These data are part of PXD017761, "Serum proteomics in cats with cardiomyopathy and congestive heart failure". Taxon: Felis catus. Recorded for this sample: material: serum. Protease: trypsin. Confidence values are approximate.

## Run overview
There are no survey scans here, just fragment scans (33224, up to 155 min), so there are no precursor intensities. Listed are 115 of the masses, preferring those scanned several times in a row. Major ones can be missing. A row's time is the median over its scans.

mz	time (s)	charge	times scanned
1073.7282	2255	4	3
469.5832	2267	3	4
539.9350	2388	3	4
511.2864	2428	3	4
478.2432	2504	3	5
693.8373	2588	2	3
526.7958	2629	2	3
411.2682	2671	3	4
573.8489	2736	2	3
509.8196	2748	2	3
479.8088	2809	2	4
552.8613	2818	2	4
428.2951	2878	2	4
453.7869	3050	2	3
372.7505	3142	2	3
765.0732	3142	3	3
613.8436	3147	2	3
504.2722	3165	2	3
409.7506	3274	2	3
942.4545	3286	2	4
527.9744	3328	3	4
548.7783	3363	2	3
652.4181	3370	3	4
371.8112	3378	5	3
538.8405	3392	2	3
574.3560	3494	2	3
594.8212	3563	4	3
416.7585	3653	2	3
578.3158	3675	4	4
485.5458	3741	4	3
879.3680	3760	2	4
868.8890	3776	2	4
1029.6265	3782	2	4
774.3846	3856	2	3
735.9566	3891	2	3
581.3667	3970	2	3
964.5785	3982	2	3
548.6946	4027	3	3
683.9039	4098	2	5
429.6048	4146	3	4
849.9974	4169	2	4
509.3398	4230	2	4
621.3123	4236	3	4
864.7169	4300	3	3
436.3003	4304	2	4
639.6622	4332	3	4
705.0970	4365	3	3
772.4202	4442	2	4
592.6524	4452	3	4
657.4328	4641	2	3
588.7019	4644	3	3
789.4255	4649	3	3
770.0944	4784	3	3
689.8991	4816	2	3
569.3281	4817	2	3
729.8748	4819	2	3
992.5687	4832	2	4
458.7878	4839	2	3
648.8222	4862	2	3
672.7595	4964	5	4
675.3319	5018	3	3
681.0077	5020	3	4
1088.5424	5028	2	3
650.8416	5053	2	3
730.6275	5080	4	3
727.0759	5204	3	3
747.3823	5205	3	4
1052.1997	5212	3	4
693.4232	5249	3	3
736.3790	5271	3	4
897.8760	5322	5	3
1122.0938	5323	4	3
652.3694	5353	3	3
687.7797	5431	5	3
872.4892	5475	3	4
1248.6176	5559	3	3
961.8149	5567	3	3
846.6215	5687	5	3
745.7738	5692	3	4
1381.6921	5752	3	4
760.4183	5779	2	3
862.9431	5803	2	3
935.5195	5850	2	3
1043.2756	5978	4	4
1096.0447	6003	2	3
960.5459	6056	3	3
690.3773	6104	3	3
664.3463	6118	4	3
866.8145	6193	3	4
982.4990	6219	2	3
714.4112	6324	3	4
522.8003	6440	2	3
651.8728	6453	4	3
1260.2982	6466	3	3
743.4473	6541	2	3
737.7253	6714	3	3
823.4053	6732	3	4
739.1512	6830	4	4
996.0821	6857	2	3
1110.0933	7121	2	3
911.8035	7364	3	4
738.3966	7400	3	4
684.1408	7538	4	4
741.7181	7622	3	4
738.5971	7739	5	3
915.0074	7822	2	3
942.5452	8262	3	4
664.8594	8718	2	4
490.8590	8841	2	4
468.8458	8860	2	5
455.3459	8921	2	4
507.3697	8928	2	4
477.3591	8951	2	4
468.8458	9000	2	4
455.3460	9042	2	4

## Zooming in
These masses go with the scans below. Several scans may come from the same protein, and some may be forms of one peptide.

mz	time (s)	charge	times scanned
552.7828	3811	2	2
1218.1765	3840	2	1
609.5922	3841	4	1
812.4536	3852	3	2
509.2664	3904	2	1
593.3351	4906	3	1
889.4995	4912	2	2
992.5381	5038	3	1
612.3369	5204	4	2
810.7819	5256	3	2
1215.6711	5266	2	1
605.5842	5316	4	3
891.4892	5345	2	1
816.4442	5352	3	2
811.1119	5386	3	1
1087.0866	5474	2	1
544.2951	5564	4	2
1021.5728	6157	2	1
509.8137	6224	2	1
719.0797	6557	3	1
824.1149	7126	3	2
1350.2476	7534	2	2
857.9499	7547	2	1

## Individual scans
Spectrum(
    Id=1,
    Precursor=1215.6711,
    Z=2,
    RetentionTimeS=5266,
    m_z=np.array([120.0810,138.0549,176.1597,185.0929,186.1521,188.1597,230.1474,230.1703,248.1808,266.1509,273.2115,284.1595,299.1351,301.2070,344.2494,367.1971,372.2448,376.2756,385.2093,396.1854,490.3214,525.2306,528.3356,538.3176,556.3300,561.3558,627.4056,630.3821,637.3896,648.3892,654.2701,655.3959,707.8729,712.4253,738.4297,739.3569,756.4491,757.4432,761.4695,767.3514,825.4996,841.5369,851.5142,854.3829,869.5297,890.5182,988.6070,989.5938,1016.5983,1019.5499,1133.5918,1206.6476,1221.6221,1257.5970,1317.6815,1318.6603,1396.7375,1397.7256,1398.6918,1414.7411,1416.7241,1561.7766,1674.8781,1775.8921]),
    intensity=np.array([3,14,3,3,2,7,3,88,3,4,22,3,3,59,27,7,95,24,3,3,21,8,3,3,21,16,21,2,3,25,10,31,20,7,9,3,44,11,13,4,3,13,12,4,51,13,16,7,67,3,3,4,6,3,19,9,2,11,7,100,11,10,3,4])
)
Ranked matches:
* [+229.1629]-AAPSVTLFPPSNEELSANK[+229.1629] (prob. 0.99)
Ions assigned: Imm-F at 120.0810, internal PS at 185.0929, tag ion at 230.1703, internal PSV-18 at 266.1509, a1 at 273.2115, internal PSV at 284.1595, internal PSN at 299.1351, b1 at 301.2070, a2 at 344.2494, b2 at 372.2448, y1 at 376.2756, internal PSVT at 385.2093, internal PPSN at 396.1854, y2 at 490.3214, internal PPSNE at 525.2306, a4 at 528.3356, b4-18 at 538.3176, b4 at 556.3300, y3 at 561.3558, a5 at 627.4056, y4-18 at 630.3821, b5-18 at 637.3896, y4 at 648.3892, internal PPSNEE at 654.2701, b5 at 655.3959, y11^2 at 707.8729, b6-18 at 738.4297, b6 at 756.4491, y5 at 761.4695, a7 at 841.5369, b7-18 at 851.5142, b7 at 869.5297, y6 at 890.5182, a8 at 988.6070, b8 at 1016.5983, y7 at 1019.5499, y8 at 1133.5918, prec-18^2 at 1206.6476, y10 at 1317.6815, y11-18 at 1396.7375, y11-17 at 1397.7256, y11 at 1414.7411, y13 at 1674.8781

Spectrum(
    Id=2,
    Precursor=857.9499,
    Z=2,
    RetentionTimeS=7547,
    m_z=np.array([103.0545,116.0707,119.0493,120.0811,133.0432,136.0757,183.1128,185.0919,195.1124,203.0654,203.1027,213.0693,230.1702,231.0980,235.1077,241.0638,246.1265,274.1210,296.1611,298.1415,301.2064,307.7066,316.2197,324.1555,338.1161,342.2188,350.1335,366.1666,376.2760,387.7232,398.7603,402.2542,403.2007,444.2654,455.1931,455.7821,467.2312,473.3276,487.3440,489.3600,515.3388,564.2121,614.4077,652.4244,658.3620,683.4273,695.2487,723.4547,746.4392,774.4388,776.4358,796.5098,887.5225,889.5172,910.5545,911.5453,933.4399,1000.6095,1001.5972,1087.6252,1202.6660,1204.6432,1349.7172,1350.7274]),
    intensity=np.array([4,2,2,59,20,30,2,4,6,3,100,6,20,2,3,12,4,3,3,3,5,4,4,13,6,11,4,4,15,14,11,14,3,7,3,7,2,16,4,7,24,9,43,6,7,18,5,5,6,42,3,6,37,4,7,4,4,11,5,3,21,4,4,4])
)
Ranked matches:
* [+229.1629]-ATLVC[+57.0215]LISDFYPS (prob. 0.99)
Ions assigned: Imm-F at 120.0811, Imm-C(cam) at 133.0432, Imm-Y at 136.0757, y2-18 at 185.0919, internal SD at 203.0654, y2 at 203.1027, tag ion at 230.1702, internal C[+57.0215]L-28 at 246.1265, internal C[+57.0215]L at 274.1210, b1 at 301.2064, internal SDF at 350.1335, y3 at 366.1666, b2 at 402.2542, a3 at 487.3440, b3 at 515.3388, b4 at 614.4077, a5 at 746.4392, b5 at 774.4388, b6 at 887.5225, b7 at 1000.6095, b9 at 1202.6660

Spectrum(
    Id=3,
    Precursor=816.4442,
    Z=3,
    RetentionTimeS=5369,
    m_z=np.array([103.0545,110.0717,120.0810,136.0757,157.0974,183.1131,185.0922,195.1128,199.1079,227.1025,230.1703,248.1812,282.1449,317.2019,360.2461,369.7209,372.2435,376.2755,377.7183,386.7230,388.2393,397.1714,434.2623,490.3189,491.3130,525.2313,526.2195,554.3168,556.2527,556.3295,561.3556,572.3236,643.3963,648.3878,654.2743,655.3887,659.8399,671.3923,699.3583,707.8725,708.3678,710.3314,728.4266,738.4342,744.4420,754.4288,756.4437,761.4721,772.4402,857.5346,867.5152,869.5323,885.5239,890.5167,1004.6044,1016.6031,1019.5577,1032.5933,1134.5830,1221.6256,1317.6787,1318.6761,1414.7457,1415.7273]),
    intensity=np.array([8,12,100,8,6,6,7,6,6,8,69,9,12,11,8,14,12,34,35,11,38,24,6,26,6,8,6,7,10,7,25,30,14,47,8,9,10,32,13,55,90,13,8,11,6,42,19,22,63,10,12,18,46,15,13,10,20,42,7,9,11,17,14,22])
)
Ranked matches:
* [+229.1629]-SAPSVTLFPPSN[+0.9840]EELSANK[+229.1629] (prob. 0.98)
Ions assigned: Imm-F at 120.0810, internal PS-28 at 157.0974, internal PS at 185.0922, internal PP at 195.1128, tag ion at 230.1703, internal PPS at 282.1449, b1 at 317.2019, a2 at 360.2461, y1 at 376.2755, b2 at 388.2393, internal PPSN[+0.9840] at 397.1714, y2 at 490.3189, b4-18 at 554.3168, y3 at 561.3556, b4 at 572.3236, a5 at 643.3963, y4 at 648.3878, y10^2 at 659.8399, b5 at 671.3923, y11-18^2 at 699.3583, y11^2 at 708.3678, y5-17 at 744.4420, b6-18 at 754.4288, y5 at 761.4721, b6 at 772.4402, a7 at 857.5346, b7-18 at 867.5152, b7 at 885.5239, y6 at 890.5167, a8 at 1004.6044, y7 at 1019.5577, b8 at 1032.5933, y8 at 1134.5830, y9 at 1221.6256, y10 at 1318.6761, y11 at 1415.7273

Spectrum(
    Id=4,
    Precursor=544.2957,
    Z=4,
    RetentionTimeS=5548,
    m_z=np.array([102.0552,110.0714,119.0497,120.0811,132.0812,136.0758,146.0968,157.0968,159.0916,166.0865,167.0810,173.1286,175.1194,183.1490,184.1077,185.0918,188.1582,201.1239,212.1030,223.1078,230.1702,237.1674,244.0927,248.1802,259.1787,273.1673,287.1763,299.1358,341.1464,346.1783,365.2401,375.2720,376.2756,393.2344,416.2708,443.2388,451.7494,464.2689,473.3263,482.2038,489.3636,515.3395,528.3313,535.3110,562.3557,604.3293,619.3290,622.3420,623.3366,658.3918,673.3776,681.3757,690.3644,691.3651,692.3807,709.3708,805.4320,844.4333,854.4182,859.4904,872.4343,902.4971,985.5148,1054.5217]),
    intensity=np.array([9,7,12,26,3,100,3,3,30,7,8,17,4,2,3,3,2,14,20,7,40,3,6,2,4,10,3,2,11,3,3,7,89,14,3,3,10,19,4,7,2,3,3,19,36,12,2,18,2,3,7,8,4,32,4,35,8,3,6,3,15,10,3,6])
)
Ranked matches:
* [+229.1629]-YAASSYLSLSPNEWK[+229.1629] (prob. 0.99)
Ions assigned: Imm-E at 102.0552, Imm-Y at 136.0758, internal SP-28 at 157.0968, Imm-W at 159.0916, internal SP-18 at 167.0810, internal LS-28 at 173.1286, internal PN-28 at 184.1077, internal SP at 185.0918, internal LS at 201.1239, internal PN at 212.1030, tag ion at 230.1702, internal NE at 244.0927, y2-17^2 at 273.1673, internal SPN at 299.1358, internal PNE at 341.1464, a1 at 365.2401, y1 at 376.2756, b1 at 393.2344, y5-17^2 at 443.2388, y5^2 at 451.7494, b2 at 464.2689, b3 at 535.3110, y2 at 562.3557, b4-18 at 604.3293, b4 at 622.3420, y3-18 at 673.3776, a5 at 681.3757, b5-18 at 691.3651, b5 at 709.3708, y4 at 805.4320, b6-18 at 854.4182, b6 at 872.4343, y5 at 902.4971, b7 at 985.5148, b8-18 at 1054.5217

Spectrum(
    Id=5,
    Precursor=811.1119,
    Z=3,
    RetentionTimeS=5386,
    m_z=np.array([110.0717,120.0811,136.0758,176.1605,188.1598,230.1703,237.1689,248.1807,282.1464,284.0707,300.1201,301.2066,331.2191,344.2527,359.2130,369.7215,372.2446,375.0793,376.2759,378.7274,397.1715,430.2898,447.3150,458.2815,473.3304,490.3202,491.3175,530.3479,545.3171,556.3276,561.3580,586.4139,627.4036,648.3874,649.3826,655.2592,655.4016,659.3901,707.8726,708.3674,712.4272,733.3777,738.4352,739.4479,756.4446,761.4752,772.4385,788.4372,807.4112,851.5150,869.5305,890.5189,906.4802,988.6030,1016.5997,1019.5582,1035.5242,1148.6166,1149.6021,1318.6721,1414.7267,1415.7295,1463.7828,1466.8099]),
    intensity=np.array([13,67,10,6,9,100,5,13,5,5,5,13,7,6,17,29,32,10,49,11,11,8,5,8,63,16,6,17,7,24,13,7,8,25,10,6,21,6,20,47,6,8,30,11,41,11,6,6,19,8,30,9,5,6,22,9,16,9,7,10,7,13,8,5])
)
Against scan 1, the neutral mass is about 0.99 Da heavier. Shared peaks include scan 1's b8, y1, y2, y3, y4, y5, y6 and y7. Moved by the same mass, divided by the ion's charge: scan 1's y10 to 1318.6721, y11 to 1415.7295, y11^2 to 708.3674.
Ranked matches:
* [+229.1629]-AAPSVTLFPPSN[+0.9840]EELSANK[+229.1629] (prob. 0.95)
Ions assigned: Imm-F at 120.0811, tag ion at 230.1703, internal PPS at 282.1464, internal PSN[+0.9840] at 300.1201, b1 at 301.2066, a2 at 344.2527, b2 at 372.2446, y1 at 376.2759, internal PPSN[+0.9840] at 397.1715, y2 at 490.3202, b4 at 556.3276, y3 at 561.3580, a5 at 627.4036, y4 at 648.3874, internal PPSN[+0.9840]EE at 655.2592, b5 at 655.4016, y11^2 at 708.3674, b6-18 at 738.4352, b6 at 756.4446, y5 at 761.4752, b7-18 at 851.5150, b7 at 869.5305, y6 at 890.5189, a8 at 988.6030, b8 at 1016.5997, y7 at 1019.5582, y10 at 1318.6721, y11 at 1415.7295

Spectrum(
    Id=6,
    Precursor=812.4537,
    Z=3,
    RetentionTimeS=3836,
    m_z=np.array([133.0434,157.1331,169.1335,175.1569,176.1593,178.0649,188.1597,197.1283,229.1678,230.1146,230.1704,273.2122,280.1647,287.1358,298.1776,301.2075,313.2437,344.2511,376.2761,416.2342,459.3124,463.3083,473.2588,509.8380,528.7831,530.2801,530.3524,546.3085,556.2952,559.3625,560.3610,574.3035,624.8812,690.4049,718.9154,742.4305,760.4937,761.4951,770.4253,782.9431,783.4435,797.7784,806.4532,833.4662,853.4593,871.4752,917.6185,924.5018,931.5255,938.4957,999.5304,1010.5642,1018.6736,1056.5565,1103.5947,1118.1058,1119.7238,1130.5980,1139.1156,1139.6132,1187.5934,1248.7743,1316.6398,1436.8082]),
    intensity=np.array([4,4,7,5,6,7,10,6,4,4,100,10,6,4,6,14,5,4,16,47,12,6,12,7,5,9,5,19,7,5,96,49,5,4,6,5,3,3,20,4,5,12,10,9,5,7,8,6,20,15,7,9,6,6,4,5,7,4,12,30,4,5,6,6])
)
Ranked matches:
* [+229.1629]-ADGTPVTQGMETTK[+229.1629]PSK[+229.1629] (prob. 0.99)
Ions assigned: internal PV-28 at 169.1335, internal PV at 197.1283, internal TQ at 230.1146, tag ion at 230.1704, a1 at 273.2122, internal TPV-18 at 280.1647, internal TQG at 287.1358, internal TPV at 298.1776, b1 at 301.2075, y1 at 376.2761, b2 at 416.2342, y4^2 at 459.3124, y2 at 463.3083, b3 at 473.2588, y5^2 at 509.8380, a4 at 546.3085, b4-18 at 556.2952, y3 at 560.3610, b4 at 574.3035, y7^2 at 624.8812, y8^2 at 690.4049, y9^2 at 718.9154, a6 at 742.4305, b6 at 770.4253, y10^2 at 782.9431, y10^2 13C at 783.4435, prec-18^3 at 806.4532, y11^2 at 833.4662, b7-18 at 853.4593, b7 at 871.4752, y4 at 917.6185, y13^2 at 931.5255, b14^2 at 938.4957, b8 at 999.5304, y15^2 at 1010.5642, y5 at 1018.6736, b9 at 1056.5565, y6 at 1119.7238, b10 at 1187.5934, b11 at 1316.6398, y9 at 1436.8082

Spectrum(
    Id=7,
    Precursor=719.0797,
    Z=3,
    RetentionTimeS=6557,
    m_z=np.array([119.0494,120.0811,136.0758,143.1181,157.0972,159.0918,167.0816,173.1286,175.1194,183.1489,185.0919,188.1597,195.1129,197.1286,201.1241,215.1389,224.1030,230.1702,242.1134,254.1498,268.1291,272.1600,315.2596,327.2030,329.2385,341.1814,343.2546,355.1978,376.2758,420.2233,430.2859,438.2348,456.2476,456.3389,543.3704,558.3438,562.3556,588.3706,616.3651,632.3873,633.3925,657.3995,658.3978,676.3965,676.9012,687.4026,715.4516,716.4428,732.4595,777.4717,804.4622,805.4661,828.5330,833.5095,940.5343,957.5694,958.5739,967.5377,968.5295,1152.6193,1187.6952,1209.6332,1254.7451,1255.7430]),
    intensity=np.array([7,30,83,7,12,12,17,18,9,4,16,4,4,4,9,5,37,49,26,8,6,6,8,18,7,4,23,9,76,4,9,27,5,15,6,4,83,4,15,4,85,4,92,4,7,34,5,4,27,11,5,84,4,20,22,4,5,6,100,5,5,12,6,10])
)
Ranked matches:
* [+229.1629]-LISDFYPSGLTVAWK[+229.1629] (prob. 0.99)
Ions assigned: Imm-F at 120.0811, Imm-Y at 136.0758, internal PS-28 at 157.0972, Imm-W at 159.0918, internal PS-18 at 167.0816, internal IS-28 at 173.1286, internal PS at 185.0919, internal LT-18 at 197.1286, internal IS at 201.1241, internal LT at 215.1389, internal PSG-18 at 224.1030, tag ion at 230.1702, internal PSG at 242.1134, internal GLT-18 at 254.1498, internal GLT at 272.1600, a1 at 315.2596, b1 at 343.2546, internal PSGL at 355.1978, y1 at 376.2758, internal PSGLT at 456.2476, b2 at 456.3389, b3 at 543.3704, y2 at 562.3556, y3-17 at 616.3651, y3 at 633.3925, b4 at 658.3978, y4 at 732.4595, a5 at 777.4717, b5 at 805.4661, y5 at 833.5095, a6 at 940.5343, b6 at 968.5295, b8 at 1152.6193, y9 at 1187.6952, b9 at 1209.6332

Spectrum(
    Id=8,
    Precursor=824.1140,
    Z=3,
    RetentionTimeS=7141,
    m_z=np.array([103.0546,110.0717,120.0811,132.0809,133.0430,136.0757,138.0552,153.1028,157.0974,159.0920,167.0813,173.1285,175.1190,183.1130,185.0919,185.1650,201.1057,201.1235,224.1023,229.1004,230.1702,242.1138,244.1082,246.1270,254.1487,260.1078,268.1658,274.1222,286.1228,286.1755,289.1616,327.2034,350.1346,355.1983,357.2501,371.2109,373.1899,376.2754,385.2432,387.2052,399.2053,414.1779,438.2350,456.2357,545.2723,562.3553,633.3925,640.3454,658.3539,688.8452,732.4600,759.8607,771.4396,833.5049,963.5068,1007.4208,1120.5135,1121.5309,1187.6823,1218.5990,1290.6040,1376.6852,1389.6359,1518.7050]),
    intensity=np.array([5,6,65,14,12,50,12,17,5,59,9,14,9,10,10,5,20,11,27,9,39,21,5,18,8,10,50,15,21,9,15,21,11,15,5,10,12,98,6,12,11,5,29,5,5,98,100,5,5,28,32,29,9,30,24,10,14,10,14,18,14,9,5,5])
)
Against scan 7, this peptide measures about 315.10 Da heavier. The peaks in common include scan 7's y1, y2, y3, y4, y5 and y9. Shifted by that mass: scan 7's b1 to 658.3539 (b6 here), b2 to 771.4396 (b7 here).
Ranked matches:
* ATLVC[+57.0215]LISDFYPSGLTVAWK[+229.1629] (prob. 0.99)
Ions assigned: Imm-F at 120.0811, Imm-C(cam) at 133.0430, Imm-Y at 136.0757, internal PS-28 at 157.0974, Imm-W at 159.0920, internal PS-18 at 167.0813, internal IS-28 at 173.1285, internal IS-18 at 183.1130, internal PS at 185.0919, internal IS at 201.1235, internal PSG-18 at 224.1023, tag ion at 230.1702, internal PSG at 242.1138, internal C[+57.0215]L-28 at 246.1270, internal VC[+57.0215] at 260.1078, b3-18 at 268.1658, internal C[+57.0215]L at 274.1222, b3 at 286.1755, internal SDF at 350.1346, internal PSGL at 355.1983, a4 at 357.2501, internal LVC[+57.0215] at 373.1899, y1 at 376.2754, b4 at 385.2432, internal C[+57.0215]LI at 387.2052, b5 at 545.2723, y2 at 562.3553, y3 at 633.3925, b6-18 at 640.3454, b6 at 658.3539, y4 at 732.4600, b7 at 771.4396, y5 at 833.5049, y9 at 1187.6823

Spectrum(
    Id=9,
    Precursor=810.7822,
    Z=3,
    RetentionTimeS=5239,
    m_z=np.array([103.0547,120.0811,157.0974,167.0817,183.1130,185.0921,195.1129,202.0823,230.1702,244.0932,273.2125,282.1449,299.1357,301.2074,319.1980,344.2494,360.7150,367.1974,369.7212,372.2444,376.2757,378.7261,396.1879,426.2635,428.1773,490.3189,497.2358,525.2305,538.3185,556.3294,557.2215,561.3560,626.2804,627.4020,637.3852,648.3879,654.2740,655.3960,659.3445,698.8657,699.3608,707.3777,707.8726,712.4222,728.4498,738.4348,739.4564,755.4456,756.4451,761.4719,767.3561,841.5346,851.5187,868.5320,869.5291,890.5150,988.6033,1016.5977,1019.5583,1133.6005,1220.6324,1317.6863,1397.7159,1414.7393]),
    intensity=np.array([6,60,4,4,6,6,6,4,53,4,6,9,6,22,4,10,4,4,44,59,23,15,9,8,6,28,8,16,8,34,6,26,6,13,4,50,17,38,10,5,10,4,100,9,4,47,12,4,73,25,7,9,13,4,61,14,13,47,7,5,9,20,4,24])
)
Same neutral mass as scan 1, at another charge and at about the same time. The peaks in common include that scan's y4, y5, y6, y7, y8, y10, y11 and y11^2.
Ranked matches:
* [+229.1629]-AAPSVTLFPPSNEELSANK[+229.1629] (prob. 0.99)
Ions assigned: Imm-F at 120.0811, internal PS-28 at 157.0974, internal PS-18 at 167.0817, internal PS at 185.0921, internal PP at 195.1129, internal SN at 202.0823, tag ion at 230.1702, internal NE at 244.0932, a1 at 273.2125, internal PPS at 282.1449, internal PSN at 299.1357, b1 at 301.2074, a2 at 344.2494, b2 at 372.2444, y1 at 376.2757, internal PPSN at 396.1879, internal PSNE at 428.1773, y2 at 490.3189, internal PPSNE at 525.2305, b4-18 at 538.3185, b4 at 556.3294, internal PSNEE at 557.2215, y3 at 561.3560, a5 at 627.4020, b5-18 at 637.3852, y4 at 648.3879, internal PPSNEE at 654.2740, b5 at 655.3960, y10^2 at 659.3445, y11-18^2 at 698.8657, y11-17^2 at 699.3608, y11^2 at 707.8726, a6 at 728.4498, b6-18 at 738.4348, b6 at 756.4451, y5 at 761.4719, a7 at 841.5346, b7-18 at 851.5187, b7 at 869.5291, y6 at 890.5150, a8 at 988.6033, b8 at 1016.5977, y7 at 1019.5583, y8 at 1133.6005, y9 at 1220.6324, y10 at 1317.6863, y11-17 at 1397.7159, y11 at 1414.7393

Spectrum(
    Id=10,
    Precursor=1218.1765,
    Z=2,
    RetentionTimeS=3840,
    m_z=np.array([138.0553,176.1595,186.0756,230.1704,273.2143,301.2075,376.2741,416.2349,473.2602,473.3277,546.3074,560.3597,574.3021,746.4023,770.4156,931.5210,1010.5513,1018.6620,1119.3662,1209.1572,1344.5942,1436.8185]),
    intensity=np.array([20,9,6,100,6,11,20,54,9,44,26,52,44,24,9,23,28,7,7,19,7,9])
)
Same neutral mass as scan 6, at another charge and at about the same time. Shared peaks include scan 6's b4, b6, y1, y3, y5, y9, y13^2 and y15^2.
Ranked matches:
* [+229.1629]-ADGTPVTQGMETTK[+229.1629]PSK[+229.1629] (prob. 0.99)
Ions assigned: tag ion at 230.1704, a1 at 273.2143, b1 at 301.2075, y1 at 376.2741, b2 at 416.2349, b3 at 473.2602, a4 at 546.3074, y3 at 560.3597, b4 at 574.3021, b6 at 770.4156, y13^2 at 931.5210, y15^2 at 1010.5513, y5 at 1018.6620, prec-18^2 at 1209.1572, y9 at 1436.8185

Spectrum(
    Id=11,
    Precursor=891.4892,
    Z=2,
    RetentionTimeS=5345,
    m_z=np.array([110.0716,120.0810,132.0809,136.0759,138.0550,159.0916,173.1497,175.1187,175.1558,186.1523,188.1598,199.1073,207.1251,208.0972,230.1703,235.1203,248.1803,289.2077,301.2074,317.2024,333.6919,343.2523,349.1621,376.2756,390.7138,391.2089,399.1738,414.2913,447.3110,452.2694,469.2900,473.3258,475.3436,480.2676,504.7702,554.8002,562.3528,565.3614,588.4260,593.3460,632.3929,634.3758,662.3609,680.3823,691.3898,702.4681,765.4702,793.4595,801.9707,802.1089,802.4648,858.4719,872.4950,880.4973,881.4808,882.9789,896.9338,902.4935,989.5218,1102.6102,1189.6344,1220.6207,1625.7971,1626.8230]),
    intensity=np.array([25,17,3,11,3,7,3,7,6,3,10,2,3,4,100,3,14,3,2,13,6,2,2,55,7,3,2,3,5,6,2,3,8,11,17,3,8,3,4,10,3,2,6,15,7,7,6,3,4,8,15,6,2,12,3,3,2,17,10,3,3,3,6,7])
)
Compared with scan 4, the neutral mass is about 392.19 Da lighter. Shared peaks include scan 4's y1, y2 and y5.
Ranked matches:
* [+229.1629]-SYLSLSPNEWK[+229.1629] (prob. 0.90)
Ions assigned: Imm-Y at 136.0759, Imm-W at 159.0916, tag ion at 230.1703, a1 at 289.2077, b1 at 317.2024, y1 at 376.2756, a2 at 452.2694, b2 at 480.2676, y2 at 562.3528, a3 at 565.3614, b3 at 593.3460, b4-18 at 662.3609, b4 at 680.3823, y3 at 691.3898, a5 at 765.4702, b5 at 793.4595, b6 at 880.4973, prec-17^2 at 882.9789, y5 at 902.4935, y6 at 989.5218, y7 at 1102.6102, y8 at 1189.6344, b9 at 1220.6207

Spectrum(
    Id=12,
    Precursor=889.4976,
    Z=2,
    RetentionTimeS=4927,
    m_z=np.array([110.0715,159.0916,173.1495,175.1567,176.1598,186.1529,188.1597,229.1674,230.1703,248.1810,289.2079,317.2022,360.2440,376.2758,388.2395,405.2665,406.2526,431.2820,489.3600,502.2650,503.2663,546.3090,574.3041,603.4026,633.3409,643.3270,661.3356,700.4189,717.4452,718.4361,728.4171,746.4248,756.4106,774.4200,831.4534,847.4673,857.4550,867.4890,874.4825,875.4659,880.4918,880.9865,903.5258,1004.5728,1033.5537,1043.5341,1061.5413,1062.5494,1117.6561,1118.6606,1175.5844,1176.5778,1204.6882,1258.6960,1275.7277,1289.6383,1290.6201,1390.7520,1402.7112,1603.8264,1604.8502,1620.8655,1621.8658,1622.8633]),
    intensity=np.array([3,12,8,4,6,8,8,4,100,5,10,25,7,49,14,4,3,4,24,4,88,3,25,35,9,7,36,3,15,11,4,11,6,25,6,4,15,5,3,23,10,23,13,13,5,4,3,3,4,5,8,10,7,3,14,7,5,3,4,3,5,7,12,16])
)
Ranked matches:
* [+229.1629]-SADASLTWNNLK[+229.1629] (prob. 0.75)
Ions assigned: Imm-W at 159.0916, tag ion at 230.1703, a1 at 289.2079, b1 at 317.2022, a2 at 360.2440, y1 at 376.2758, b2 at 388.2395, y2 at 489.3600, b3 at 503.2663, a4 at 546.3090, b4 at 574.3041, y3 at 603.4026, a5 at 633.3409, b5-18 at 643.3270, b5 at 661.3356, y4-17 at 700.4189, y4 at 717.4452, a6 at 746.4248, b6-18 at 756.4106, b6 at 774.4200, a7 at 847.4673, b7-18 at 857.4550, b7 at 875.4659, prec-18^2 at 880.4918, prec-17^2 at 880.9865, y5 at 903.5258, y6 at 1004.5728, a8 at 1033.5537, b8-18 at 1043.5341, b8 at 1061.5413, b8 13C at 1062.5494, y7 at 1117.6561, y7 13C at 1118.6606, b9 at 1175.5844, b9 13C at 1176.5778, y8 at 1204.6882, y9-17 at 1258.6960, y9 at 1275.7277, b10 at 1289.6383, y10 at 1390.7520, b11 at 1402.7112

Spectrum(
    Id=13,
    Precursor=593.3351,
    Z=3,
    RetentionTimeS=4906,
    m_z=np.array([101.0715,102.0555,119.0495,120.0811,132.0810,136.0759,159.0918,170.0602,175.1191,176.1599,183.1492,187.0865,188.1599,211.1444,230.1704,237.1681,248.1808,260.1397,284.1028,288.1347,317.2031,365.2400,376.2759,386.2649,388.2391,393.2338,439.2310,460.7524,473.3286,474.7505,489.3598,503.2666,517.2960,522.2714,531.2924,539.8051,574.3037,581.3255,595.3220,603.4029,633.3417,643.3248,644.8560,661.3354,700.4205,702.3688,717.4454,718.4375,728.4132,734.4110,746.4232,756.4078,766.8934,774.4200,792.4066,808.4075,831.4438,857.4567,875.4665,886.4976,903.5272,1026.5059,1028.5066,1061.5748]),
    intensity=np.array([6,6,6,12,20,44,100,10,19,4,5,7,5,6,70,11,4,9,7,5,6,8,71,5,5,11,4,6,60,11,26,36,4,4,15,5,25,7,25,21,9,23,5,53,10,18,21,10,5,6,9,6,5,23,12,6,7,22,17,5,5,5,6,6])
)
Ranked matches:
* [+229.1629]-SADASLTWNNLK[+229.1629] (prob. 0.75)
Ions assigned: Imm-W at 159.0918, tag ion at 230.1704, internal TW-28 at 260.1397, internal TW at 288.1347, b1 at 317.2031, y1 at 376.2759, b2 at 388.2391, y2 at 489.3598, b3 at 503.2666, b4 at 574.3037, y3 at 603.4029, a5 at 633.3417, b5-18 at 643.3248, b5 at 661.3354, y4-17 at 700.4205, y4 at 717.4454, a6 at 746.4232, b6-18 at 756.4078, b6 at 774.4200, b7-18 at 857.4567, b7 at 875.4665, y5-17 at 886.4976, y5 at 903.5272

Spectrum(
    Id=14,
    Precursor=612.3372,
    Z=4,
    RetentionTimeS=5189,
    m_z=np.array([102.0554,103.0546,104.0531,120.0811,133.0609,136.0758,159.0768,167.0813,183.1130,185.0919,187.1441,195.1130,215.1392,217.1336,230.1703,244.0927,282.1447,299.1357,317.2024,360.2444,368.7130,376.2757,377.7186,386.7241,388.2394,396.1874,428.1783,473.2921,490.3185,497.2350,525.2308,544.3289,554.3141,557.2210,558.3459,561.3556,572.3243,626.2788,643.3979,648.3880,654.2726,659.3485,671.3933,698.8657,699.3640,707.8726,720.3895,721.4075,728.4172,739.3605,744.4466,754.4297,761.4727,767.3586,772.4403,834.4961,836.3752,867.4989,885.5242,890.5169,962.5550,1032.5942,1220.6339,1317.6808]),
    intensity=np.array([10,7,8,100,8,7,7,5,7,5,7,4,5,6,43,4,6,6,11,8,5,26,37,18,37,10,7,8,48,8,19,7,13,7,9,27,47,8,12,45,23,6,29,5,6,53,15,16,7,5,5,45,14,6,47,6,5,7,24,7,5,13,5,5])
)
Relative to scan 3, this peptide measures about 0.99 Da lighter. The peaks in common include scan 3's b7, b8, y1, y2, y3, y4, y5 and y6. Moved by the same mass, divided by the ion's charge: that scan's y9 to 1220.6339, y10 to 1317.6808, y10^2 to 659.3485, y11^2 to 707.8726.
Ranked matches:
* [+229.1629]-SAPSVTLFPPSNEELSANK[+229.1629] (prob. 0.99)
Ions assigned: Imm-E at 102.0554, Imm-F at 120.0811, internal SA at 159.0768, internal PS-18 at 167.0813, internal PS at 185.0919, internal TL-28 at 187.1441, internal PP at 195.1130, internal TL at 215.1392, tag ion at 230.1703, internal NE at 244.0927, internal PPS at 282.1447, internal PSN at 299.1357, b1 at 317.2024, a2 at 360.2444, y1 at 376.2757, b2 at 388.2394, internal PPSN at 396.1874, internal PSNE at 428.1783, y2-17 at 473.2921, y2 at 490.3185, internal PPSNE at 525.2308, y3-17 at 544.3289, b4-18 at 554.3141, internal PSNEE at 557.2210, y3 at 561.3556, b4 at 572.3243, a5 at 643.3979, y4 at 648.3880, internal PPSNEE at 654.2726, y10^2 at 659.3485, b5 at 671.3933, y11-18^2 at 698.8657, y11-17^2 at 699.3640, y11^2 at 707.8726, y5-17 at 744.4466, b6-18 at 754.4297, y5 at 761.4727, b6 at 772.4403, b7 at 885.5242, y6 at 890.5169, b8 at 1032.5942, y9 at 1220.6339, y10 at 1317.6808

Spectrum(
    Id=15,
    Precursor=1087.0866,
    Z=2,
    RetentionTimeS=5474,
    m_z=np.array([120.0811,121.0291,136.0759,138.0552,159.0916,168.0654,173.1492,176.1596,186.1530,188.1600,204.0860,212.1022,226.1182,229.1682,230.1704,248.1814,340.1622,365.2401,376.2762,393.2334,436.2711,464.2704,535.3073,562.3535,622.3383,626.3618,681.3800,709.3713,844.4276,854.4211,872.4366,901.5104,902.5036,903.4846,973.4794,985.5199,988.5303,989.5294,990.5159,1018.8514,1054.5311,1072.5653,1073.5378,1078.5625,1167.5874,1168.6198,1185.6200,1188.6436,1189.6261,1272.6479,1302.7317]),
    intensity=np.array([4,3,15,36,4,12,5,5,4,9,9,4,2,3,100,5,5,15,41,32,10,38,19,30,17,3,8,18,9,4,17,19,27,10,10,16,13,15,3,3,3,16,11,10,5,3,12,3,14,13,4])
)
Ranked matches:
* [+229.1629]-YAASSYLSLSPNQWK[+229.1629] (prob. 0.99)
Ions assigned: Imm-Y at 136.0759, Imm-W at 159.0916, internal PN at 212.1022, tag ion at 230.1704, internal PNQ at 340.1622, a1 at 365.2401, y1 at 376.2762, b1 at 393.2334, a2 at 436.2711, b2 at 464.2704, b3 at 535.3073, y2 at 562.3535, b4 at 622.3383, a5 at 681.3800, b5 at 709.3713, b6-18 at 854.4211, b6 at 872.4366, y5 at 901.5104, b7 at 985.5199, y6 at 988.5303, y6 13C at 989.5294, b8-18 at 1054.5311, prec-17^2 at 1078.5625, b9 at 1185.6200, y8 at 1188.6436

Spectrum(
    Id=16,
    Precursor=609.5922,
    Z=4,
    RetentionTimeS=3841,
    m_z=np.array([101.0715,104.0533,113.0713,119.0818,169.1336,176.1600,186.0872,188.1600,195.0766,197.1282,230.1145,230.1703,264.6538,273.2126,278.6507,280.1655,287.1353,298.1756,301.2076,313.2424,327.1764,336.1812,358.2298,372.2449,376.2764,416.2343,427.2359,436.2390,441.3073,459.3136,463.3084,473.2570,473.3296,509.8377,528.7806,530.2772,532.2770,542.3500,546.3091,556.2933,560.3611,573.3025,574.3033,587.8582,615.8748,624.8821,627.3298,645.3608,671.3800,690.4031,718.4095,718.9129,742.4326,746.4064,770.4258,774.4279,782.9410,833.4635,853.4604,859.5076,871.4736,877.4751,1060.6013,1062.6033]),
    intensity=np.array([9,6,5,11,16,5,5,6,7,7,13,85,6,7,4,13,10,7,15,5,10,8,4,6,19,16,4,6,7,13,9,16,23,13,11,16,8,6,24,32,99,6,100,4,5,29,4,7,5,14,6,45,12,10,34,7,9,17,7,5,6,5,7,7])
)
Same neutral mass as scan 6, in a different charge state and at about the same time. Shared peaks include scan 6's y3, y4^2, y5^2, y7^2, y8^2, y9^2, y10^2 and y11^2.
Ranked matches:
* [+229.1629]-ADGTPVTQGMETTK[+229.1629]PSK[+229.1629] (prob. 0.99)
Ions assigned: Imm-Q at 101.0715, Imm-M at 104.0533, internal PV-28 at 169.1336, internal QG at 186.0872, internal PV at 197.1282, internal TQ at 230.1145, tag ion at 230.1703, a1 at 273.2126, internal TPV-18 at 280.1655, internal TQG at 287.1353, internal TPV at 298.1756, b1 at 301.2076, y1 at 376.2764, b2 at 416.2343, y4^2 at 459.3136, y2 at 463.3084, b3 at 473.2570, y5^2 at 509.8377, y3-18 at 542.3500, a4 at 546.3091, b4-18 at 556.2933, y3 at 560.3611, b4 at 574.3033, y7-18^2 at 615.8748, y7^2 at 624.8821, y8^2 at 690.4031, y9^2 at 718.9129, a6 at 742.4326, b6 at 770.4258, y10-17^2 at 774.4279, y10^2 at 782.9410, y11^2 at 833.4635, b7-18 at 853.4604, b7 at 871.4736

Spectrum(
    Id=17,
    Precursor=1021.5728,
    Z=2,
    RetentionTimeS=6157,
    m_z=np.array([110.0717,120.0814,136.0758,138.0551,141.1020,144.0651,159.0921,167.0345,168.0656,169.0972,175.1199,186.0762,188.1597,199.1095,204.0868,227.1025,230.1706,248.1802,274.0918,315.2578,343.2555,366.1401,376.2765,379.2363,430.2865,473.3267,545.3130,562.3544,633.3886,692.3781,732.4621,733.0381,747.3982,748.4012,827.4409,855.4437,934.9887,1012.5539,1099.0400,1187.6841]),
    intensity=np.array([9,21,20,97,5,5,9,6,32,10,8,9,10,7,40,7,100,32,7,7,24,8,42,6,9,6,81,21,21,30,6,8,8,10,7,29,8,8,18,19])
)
Against scan 7, the neutral mass is about 113.09 Da lighter. The peaks in common include that scan's b1, y1, y2, y3, y4 and y9. Shifted by that mass: scan 7's b3 to 430.2865 (b2 here), b4 to 545.3130 (b3 here), b5 to 692.3781 (b4 here), b6 to 855.4437 (b5 here).
Ranked matches:
* [+229.1629]-ISDFYPSGLTVAWK[+229.1629] (prob. 0.99)
Ions assigned: Imm-F at 120.0814, Imm-Y at 136.0758, Imm-W at 159.0921, tag ion at 230.1706, a1 at 315.2578, b1 at 343.2555, y1 at 376.2765, b2 at 430.2865, b3 at 545.3130, y2 at 562.3544, y3 at 633.3886, b4 at 692.3781, y4 at 732.4621, b5 at 855.4437, prec-18^2 at 1012.5539, y9 at 1187.6841

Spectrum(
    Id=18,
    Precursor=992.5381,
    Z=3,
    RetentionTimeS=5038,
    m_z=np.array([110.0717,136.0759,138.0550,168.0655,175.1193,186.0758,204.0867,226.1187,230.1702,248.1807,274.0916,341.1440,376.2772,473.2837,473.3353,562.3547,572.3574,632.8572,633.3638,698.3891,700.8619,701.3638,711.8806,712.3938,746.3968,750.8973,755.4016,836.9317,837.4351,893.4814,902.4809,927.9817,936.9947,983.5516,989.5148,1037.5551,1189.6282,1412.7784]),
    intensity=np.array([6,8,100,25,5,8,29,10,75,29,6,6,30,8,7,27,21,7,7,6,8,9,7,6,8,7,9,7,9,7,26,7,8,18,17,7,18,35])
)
Ranked matches:
* [+229.1629]-QSNNK[+229.1629]YAASSYLSLSPNEWK[+229.1629] picked at isotope +1 (prob. 0.99)
Ions assigned: Imm-Y at 136.0759, tag ion at 230.1702, internal PNE at 341.1440, y1 at 376.2772, y2 at 562.3547, b7^2 at 632.8572, b7^2 13C at 633.3638, b9^2 at 711.8806, b10-18^2 at 746.3968, b10^2 at 755.4016, b11^2 at 836.9317, b11^2 13C at 837.4351, b12^2 at 893.4814, y5 at 902.4809, b13-18^2 at 927.9817, b13^2 at 936.9947, y6 at 989.5148, y8 at 1189.6282

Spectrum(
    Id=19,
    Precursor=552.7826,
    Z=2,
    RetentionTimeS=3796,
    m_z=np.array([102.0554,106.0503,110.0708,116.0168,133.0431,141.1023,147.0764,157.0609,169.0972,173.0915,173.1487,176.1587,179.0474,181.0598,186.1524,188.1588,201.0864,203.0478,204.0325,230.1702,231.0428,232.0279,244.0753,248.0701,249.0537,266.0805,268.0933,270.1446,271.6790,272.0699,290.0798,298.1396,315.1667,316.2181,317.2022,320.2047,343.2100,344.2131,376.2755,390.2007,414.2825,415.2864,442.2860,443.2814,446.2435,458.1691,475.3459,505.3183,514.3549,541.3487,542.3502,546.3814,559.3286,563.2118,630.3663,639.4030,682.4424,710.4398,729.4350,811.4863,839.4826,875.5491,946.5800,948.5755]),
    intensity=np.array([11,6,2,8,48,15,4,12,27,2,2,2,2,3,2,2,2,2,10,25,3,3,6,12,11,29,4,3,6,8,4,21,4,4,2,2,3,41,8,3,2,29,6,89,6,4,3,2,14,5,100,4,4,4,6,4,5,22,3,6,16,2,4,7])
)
Ranked matches:
* [+229.1629]-NVVPAEC[+57.0215]S (prob. 0.99)
Ions assigned: Imm-E at 102.0554, y1 at 106.0503, Imm-C(cam) at 133.0431, internal PA-28 at 141.1023, internal PA at 169.0972, internal AE-28 at 173.0915, internal AE at 201.0864, tag ion at 230.1702, y2-18 at 248.0701, y2 at 266.0805, internal EC[+57.0215]-18 at 272.0699, internal EC[+57.0215] at 290.0798, internal PAE at 298.1396, a1 at 316.2181, b1 at 344.2131, a2 at 415.2864, b2 at 443.2814, internal PAEC[+57.0215] at 458.1691, a3 at 514.3549, b3 at 542.3502, y5 at 563.2118, b4 at 639.4030, a5 at 682.4424, b5 at 710.4398, a6 at 811.4863, b6 at 839.4826

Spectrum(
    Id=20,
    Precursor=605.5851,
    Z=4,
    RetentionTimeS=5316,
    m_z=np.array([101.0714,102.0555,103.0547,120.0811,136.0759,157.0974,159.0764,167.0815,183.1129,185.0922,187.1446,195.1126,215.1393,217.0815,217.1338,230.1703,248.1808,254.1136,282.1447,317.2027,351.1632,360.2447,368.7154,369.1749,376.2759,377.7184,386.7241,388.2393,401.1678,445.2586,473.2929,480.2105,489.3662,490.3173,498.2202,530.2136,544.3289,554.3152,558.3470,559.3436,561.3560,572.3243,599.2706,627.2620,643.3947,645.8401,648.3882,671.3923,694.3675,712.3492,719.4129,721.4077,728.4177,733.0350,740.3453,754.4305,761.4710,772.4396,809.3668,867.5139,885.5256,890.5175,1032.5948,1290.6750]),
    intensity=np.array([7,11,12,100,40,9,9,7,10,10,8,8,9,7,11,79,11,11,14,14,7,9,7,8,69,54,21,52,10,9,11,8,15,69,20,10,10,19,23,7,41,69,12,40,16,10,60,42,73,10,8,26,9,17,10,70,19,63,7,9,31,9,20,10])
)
Ranked matches:
* [+229.1629]-SAPSVTLFPPSSEELSANK[+229.1629] (prob. 0.99)
Ions assigned: Imm-E at 102.0555, Imm-F at 120.0811, internal PS-28 at 157.0974, internal SA at 159.0764, internal PS-18 at 167.0815, internal PS at 185.0922, internal TL-28 at 187.1446, internal PP at 195.1126, internal TL at 215.1393, internal SE at 217.0815, tag ion at 230.1703, internal PPS at 282.1447, b1 at 317.2027, a2 at 360.2447, internal PPSS at 369.1749, y1 at 376.2759, b2 at 388.2393, internal PSSE at 401.1678, y2-17 at 473.2929, y2 at 490.3173, internal PPSSE at 498.2202, internal PSSEE at 530.2136, y3-17 at 544.3289, b4-18 at 554.3152, y3 at 561.3560, b4 at 572.3243, internal PPSSEE at 627.2620, a5 at 643.3947, y10^2 at 645.8401, y4 at 648.3882, b5 at 671.3923, y11^2 at 694.3675, b6-18 at 754.4305, y5 at 761.4710, b6 at 772.4396, b7-18 at 867.5139, b7 at 885.5256, y6 at 890.5175, b8 at 1032.5948, y10 at 1290.6750

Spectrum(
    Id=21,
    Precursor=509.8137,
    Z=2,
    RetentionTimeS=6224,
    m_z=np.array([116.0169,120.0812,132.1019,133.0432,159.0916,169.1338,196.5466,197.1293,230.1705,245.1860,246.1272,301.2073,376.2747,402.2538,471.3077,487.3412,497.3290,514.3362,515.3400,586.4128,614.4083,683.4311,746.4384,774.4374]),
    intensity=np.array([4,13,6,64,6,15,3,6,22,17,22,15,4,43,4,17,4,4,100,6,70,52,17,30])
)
Compared with scan 2, the neutral mass is about 696.27 Da lighter. Shared peaks include that scan's b1, b2, b3, b4 and b5.
Ranked matches:
* [+229.1629]-ATLVC[+57.0215]LI (prob. 0.99)
Ions assigned: y1 at 132.1019, Imm-C(cam) at 133.0432, tag ion at 230.1705, y2 at 245.1860, b1 at 301.2073, b2 at 402.2538, a3 at 487.3412, b3-18 at 497.3290, b3 at 515.3400, a4 at 586.4128, b4 at 614.4083, a5 at 746.4384, b5 at 774.4374

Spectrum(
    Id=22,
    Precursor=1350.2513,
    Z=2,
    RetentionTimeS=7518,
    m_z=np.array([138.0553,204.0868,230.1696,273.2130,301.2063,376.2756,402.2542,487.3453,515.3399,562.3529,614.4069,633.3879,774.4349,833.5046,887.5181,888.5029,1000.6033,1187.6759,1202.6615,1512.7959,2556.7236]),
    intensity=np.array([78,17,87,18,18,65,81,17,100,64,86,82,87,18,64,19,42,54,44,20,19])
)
Compared with scan 8, this peptide measures about 229.17 Da heavier. The peaks in common include scan 8's y1, y2, y3 and y5. Moved by the same mass: scan 8's b3 to 515.3399, b4 to 614.4069, b5 to 774.4349, b6 to 887.5181, b7 to 1000.6033.
Ranked matches:
* [+229.1629]-ATLVC[+57.0215]LISDFYPSGLTVAWK[+229.1629] (prob. 0.99)
Ions assigned: tag ion at 230.1696, a1 at 273.2130, b1 at 301.2063, y1 at 376.2756, b2 at 402.2542, a3 at 487.3453, b3 at 515.3399, y2 at 562.3529, b4 at 614.4069, y3 at 633.3879, b5 at 774.4349, y5 at 833.5046, b6 at 887.5181, b7 at 1000.6033, b9 at 1202.6615, b11 at 1512.7959

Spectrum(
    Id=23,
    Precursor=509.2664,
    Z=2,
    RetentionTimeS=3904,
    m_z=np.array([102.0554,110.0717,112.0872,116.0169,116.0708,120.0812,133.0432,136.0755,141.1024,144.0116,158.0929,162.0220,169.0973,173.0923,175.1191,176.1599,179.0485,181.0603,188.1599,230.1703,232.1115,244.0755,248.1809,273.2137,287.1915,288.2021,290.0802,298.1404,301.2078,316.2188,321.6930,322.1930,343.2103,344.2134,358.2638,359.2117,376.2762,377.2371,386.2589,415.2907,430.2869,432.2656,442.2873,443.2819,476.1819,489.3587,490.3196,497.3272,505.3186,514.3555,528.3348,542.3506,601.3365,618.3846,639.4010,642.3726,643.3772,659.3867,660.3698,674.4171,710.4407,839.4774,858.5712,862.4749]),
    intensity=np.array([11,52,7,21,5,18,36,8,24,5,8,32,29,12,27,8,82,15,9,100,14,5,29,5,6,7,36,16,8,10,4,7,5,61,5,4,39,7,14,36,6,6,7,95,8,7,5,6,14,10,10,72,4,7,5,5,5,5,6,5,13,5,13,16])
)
Compared with scan 19, this peptide measures about 87.03 Da lighter. Recurring here: scan 19's b1, b2, b3, b4, b5 and b6. Moved by the same mass: that scan's y2 to 179.0485 (y1 here), y5 to 476.1819 (y4 here).
Ranked matches:
* [+229.1629]-NVVPAEC[+57.0215] (prob. 0.98)
Ions assigned: Imm-E at 102.0554, Imm-C(cam) at 133.0432, y1 at 179.0485, tag ion at 230.1703, y2-18 at 290.0802, internal PAE at 298.1404, a1 at 316.2188, b1 at 344.2134, a2 at 415.2907, b2 at 443.2819, y4 at 476.1819, a3 at 514.3555, b3 at 542.3506, b4 at 639.4010, b5 at 710.4407, b6 at 839.4774

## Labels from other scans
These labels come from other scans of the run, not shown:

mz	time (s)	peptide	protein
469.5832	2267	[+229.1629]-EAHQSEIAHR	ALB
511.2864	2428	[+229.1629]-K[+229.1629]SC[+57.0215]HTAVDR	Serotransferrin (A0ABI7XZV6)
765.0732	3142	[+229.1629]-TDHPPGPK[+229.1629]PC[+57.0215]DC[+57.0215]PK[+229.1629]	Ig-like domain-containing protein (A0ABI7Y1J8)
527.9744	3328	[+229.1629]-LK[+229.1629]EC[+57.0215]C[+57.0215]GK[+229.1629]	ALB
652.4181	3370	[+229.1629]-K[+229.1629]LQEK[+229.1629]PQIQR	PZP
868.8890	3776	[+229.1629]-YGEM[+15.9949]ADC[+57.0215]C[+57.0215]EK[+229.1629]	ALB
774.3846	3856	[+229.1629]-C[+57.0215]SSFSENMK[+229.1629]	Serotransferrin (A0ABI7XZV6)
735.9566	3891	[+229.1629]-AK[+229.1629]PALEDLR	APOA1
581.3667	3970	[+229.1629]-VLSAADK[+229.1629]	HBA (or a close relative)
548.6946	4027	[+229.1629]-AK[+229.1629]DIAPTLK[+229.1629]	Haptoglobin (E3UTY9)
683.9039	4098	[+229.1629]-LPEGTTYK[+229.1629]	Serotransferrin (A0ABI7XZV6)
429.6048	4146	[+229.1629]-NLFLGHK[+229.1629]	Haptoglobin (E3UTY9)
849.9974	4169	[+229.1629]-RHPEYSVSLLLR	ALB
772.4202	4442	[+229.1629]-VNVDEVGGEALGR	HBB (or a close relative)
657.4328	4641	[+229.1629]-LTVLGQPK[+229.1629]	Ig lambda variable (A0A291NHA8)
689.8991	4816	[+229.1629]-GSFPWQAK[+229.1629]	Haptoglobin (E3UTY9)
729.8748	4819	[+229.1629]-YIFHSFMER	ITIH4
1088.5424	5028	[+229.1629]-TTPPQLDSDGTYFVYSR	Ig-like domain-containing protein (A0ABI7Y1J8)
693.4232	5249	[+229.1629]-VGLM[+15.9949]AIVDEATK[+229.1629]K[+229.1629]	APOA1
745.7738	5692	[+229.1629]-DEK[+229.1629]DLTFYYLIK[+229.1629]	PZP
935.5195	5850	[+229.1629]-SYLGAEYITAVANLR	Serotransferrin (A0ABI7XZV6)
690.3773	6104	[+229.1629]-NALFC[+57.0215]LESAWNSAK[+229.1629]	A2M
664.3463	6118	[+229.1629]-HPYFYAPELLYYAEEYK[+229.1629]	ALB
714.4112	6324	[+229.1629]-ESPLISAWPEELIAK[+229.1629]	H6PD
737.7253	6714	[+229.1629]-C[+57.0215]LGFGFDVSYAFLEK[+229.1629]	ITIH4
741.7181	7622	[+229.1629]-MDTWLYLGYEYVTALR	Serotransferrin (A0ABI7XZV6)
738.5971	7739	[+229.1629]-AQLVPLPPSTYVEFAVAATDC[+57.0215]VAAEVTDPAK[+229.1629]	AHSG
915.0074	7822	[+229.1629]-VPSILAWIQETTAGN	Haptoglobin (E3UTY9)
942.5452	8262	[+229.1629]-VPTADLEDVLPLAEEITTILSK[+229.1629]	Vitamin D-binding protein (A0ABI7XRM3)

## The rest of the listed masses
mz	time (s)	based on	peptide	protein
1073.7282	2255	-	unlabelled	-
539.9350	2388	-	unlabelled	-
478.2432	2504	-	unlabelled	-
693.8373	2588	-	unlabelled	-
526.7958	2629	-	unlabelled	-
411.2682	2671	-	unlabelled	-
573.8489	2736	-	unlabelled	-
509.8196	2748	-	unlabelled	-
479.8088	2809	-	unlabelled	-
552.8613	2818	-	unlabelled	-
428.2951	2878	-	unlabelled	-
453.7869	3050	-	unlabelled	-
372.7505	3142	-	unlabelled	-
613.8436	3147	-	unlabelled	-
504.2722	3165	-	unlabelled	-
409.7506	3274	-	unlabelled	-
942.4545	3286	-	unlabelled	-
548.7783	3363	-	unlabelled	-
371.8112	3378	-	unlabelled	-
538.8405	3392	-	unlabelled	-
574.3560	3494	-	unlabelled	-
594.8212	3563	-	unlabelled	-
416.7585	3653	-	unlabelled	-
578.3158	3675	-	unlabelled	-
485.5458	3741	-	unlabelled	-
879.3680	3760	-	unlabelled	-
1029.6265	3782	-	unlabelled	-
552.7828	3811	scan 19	[+229.1629]-NVVPAEC[+57.0215]S	a variant or close relative of Ig-like domain-containing protein (A0ABI7XR57)
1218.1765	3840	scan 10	[+229.1629]-ADGTPVTQGMETTK[+229.1629]PSK[+229.1629]	a variant or close relative of Ig-like domain-containing protein (A0ABI7XR57)
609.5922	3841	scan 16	[+229.1629]-ADGTPVTQGMETTK[+229.1629]PSK[+229.1629]	a variant or close relative of Ig-like domain-containing protein (A0ABI7XR57)
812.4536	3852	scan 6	[+229.1629]-ADGTPVTQGMETTK[+229.1629]PSK[+229.1629]	a variant or close relative of Ig-like domain-containing protein (A0ABI7XR57)
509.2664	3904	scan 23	[+229.1629]-NVVPAEC[+57.0215]	a variant or close relative of Ig-like domain-containing protein (A0ABI7XR57)
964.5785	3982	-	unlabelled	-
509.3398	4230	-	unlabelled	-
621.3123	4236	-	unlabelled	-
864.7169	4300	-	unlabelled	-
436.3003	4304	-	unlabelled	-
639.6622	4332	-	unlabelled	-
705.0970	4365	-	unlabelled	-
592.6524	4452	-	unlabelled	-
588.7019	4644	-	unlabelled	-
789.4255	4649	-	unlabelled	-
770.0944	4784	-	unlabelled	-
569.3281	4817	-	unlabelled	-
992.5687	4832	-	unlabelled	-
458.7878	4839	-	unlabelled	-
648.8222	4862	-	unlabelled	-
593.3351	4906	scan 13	[+229.1629]-SADASLTWNNLK[+229.1629] (uncertain)	-
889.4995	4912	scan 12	[+229.1629]-SADASLTWNNLK[+229.1629] (uncertain)	-
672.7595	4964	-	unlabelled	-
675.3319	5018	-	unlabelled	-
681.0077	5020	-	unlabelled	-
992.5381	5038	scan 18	[+229.1629]-QSNNK[+229.1629]YAASSYLSLSPNEWK[+229.1629] picked at isotope +1	Ig-like domain-containing protein (A0ABI7XR57)
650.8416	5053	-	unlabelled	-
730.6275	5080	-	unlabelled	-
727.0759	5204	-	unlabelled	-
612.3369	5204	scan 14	[+229.1629]-SAPSVTLFPPSNEELSANK[+229.1629]	Ig-like domain-containing protein (A0ABI7XR57)
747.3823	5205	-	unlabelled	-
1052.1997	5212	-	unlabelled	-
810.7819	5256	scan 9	[+229.1629]-AAPSVTLFPPSNEELSANK[+229.1629]	a variant or close relative of Ig-like domain-containing protein (A0ABI7XR57)
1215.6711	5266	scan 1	[+229.1629]-AAPSVTLFPPSNEELSANK[+229.1629]	a variant or close relative of Ig-like domain-containing protein (A0ABI7XR57)
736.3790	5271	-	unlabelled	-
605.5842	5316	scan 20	[+229.1629]-SAPSVTLFPPSSEELSANK[+229.1629]	a variant or close relative of Ig-like domain-containing protein (A0ABI7XR57)
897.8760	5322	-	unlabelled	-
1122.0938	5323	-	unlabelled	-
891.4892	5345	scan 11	[+229.1629]-SYLSLSPNEWK[+229.1629]	Ig-like domain-containing protein (A0ABI7XR57)
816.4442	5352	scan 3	[+229.1629]-SAPSVTLFPPSN[+0.9840]EELSANK[+229.1629]	Ig-like domain-containing protein (A0ABI7XR57)
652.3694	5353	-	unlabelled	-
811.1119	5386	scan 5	[+229.1629]-AAPSVTLFPPSN[+0.9840]EELSANK[+229.1629]	a variant or close relative of Ig-like domain-containing protein (A0ABI7XR57)
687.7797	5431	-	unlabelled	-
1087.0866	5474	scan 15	[+229.1629]-YAASSYLSLSPNQWK[+229.1629]	a variant or close relative of Ig-like domain-containing protein (A0ABI7XR57)
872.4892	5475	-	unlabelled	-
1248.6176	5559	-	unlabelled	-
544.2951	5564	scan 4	[+229.1629]-YAASSYLSLSPNEWK[+229.1629]	Ig-like domain-containing protein (A0ABI7XR57)
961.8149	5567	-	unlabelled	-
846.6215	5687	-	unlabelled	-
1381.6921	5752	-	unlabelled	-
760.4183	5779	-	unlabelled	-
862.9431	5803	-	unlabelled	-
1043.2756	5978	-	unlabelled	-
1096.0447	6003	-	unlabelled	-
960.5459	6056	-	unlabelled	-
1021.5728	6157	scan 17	[+229.1629]-ISDFYPSGLTVAWK[+229.1629]	Ig-like domain-containing protein (A0ABI7XR57)
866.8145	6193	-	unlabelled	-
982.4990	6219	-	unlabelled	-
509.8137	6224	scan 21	[+229.1629]-ATLVC[+57.0215]LI	Ig-like domain-containing protein (A0ABI7XR57)
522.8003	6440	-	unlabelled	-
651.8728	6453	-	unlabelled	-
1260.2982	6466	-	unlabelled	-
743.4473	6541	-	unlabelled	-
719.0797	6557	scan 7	[+229.1629]-LISDFYPSGLTVAWK[+229.1629]	Ig-like domain-containing protein (A0ABI7XR57)
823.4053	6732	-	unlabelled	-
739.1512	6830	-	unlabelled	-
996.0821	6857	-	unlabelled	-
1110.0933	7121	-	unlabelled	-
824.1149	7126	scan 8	ATLVC[+57.0215]LISDFYPSGLTVAWK[+229.1629]	Ig-like domain-containing protein (A0ABI7XR57)
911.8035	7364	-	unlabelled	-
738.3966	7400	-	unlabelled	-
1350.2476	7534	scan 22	[+229.1629]-ATLVC[+57.0215]LISDFYPSGLTVAWK[+229.1629]	Ig-like domain-containing protein (A0ABI7XR57)
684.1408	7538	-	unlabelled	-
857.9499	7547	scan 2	[+229.1629]-ATLVC[+57.0215]LISDFYPS	Ig-like domain-containing protein (A0ABI7XR57)
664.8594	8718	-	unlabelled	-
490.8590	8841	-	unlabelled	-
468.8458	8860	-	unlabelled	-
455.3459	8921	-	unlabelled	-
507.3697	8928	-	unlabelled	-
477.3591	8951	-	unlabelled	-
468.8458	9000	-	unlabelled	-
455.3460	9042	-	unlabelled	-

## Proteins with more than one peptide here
- Scans 1, 2, 3, 4, 5, 6, 7, 8, 9, 10, 11, 14, 15, 16, 17, 18, 19, 20, 21, 22 and 23: 15 peptides of Ig-like domain-containing protein (A0ABI7XR57) or of its close relatives.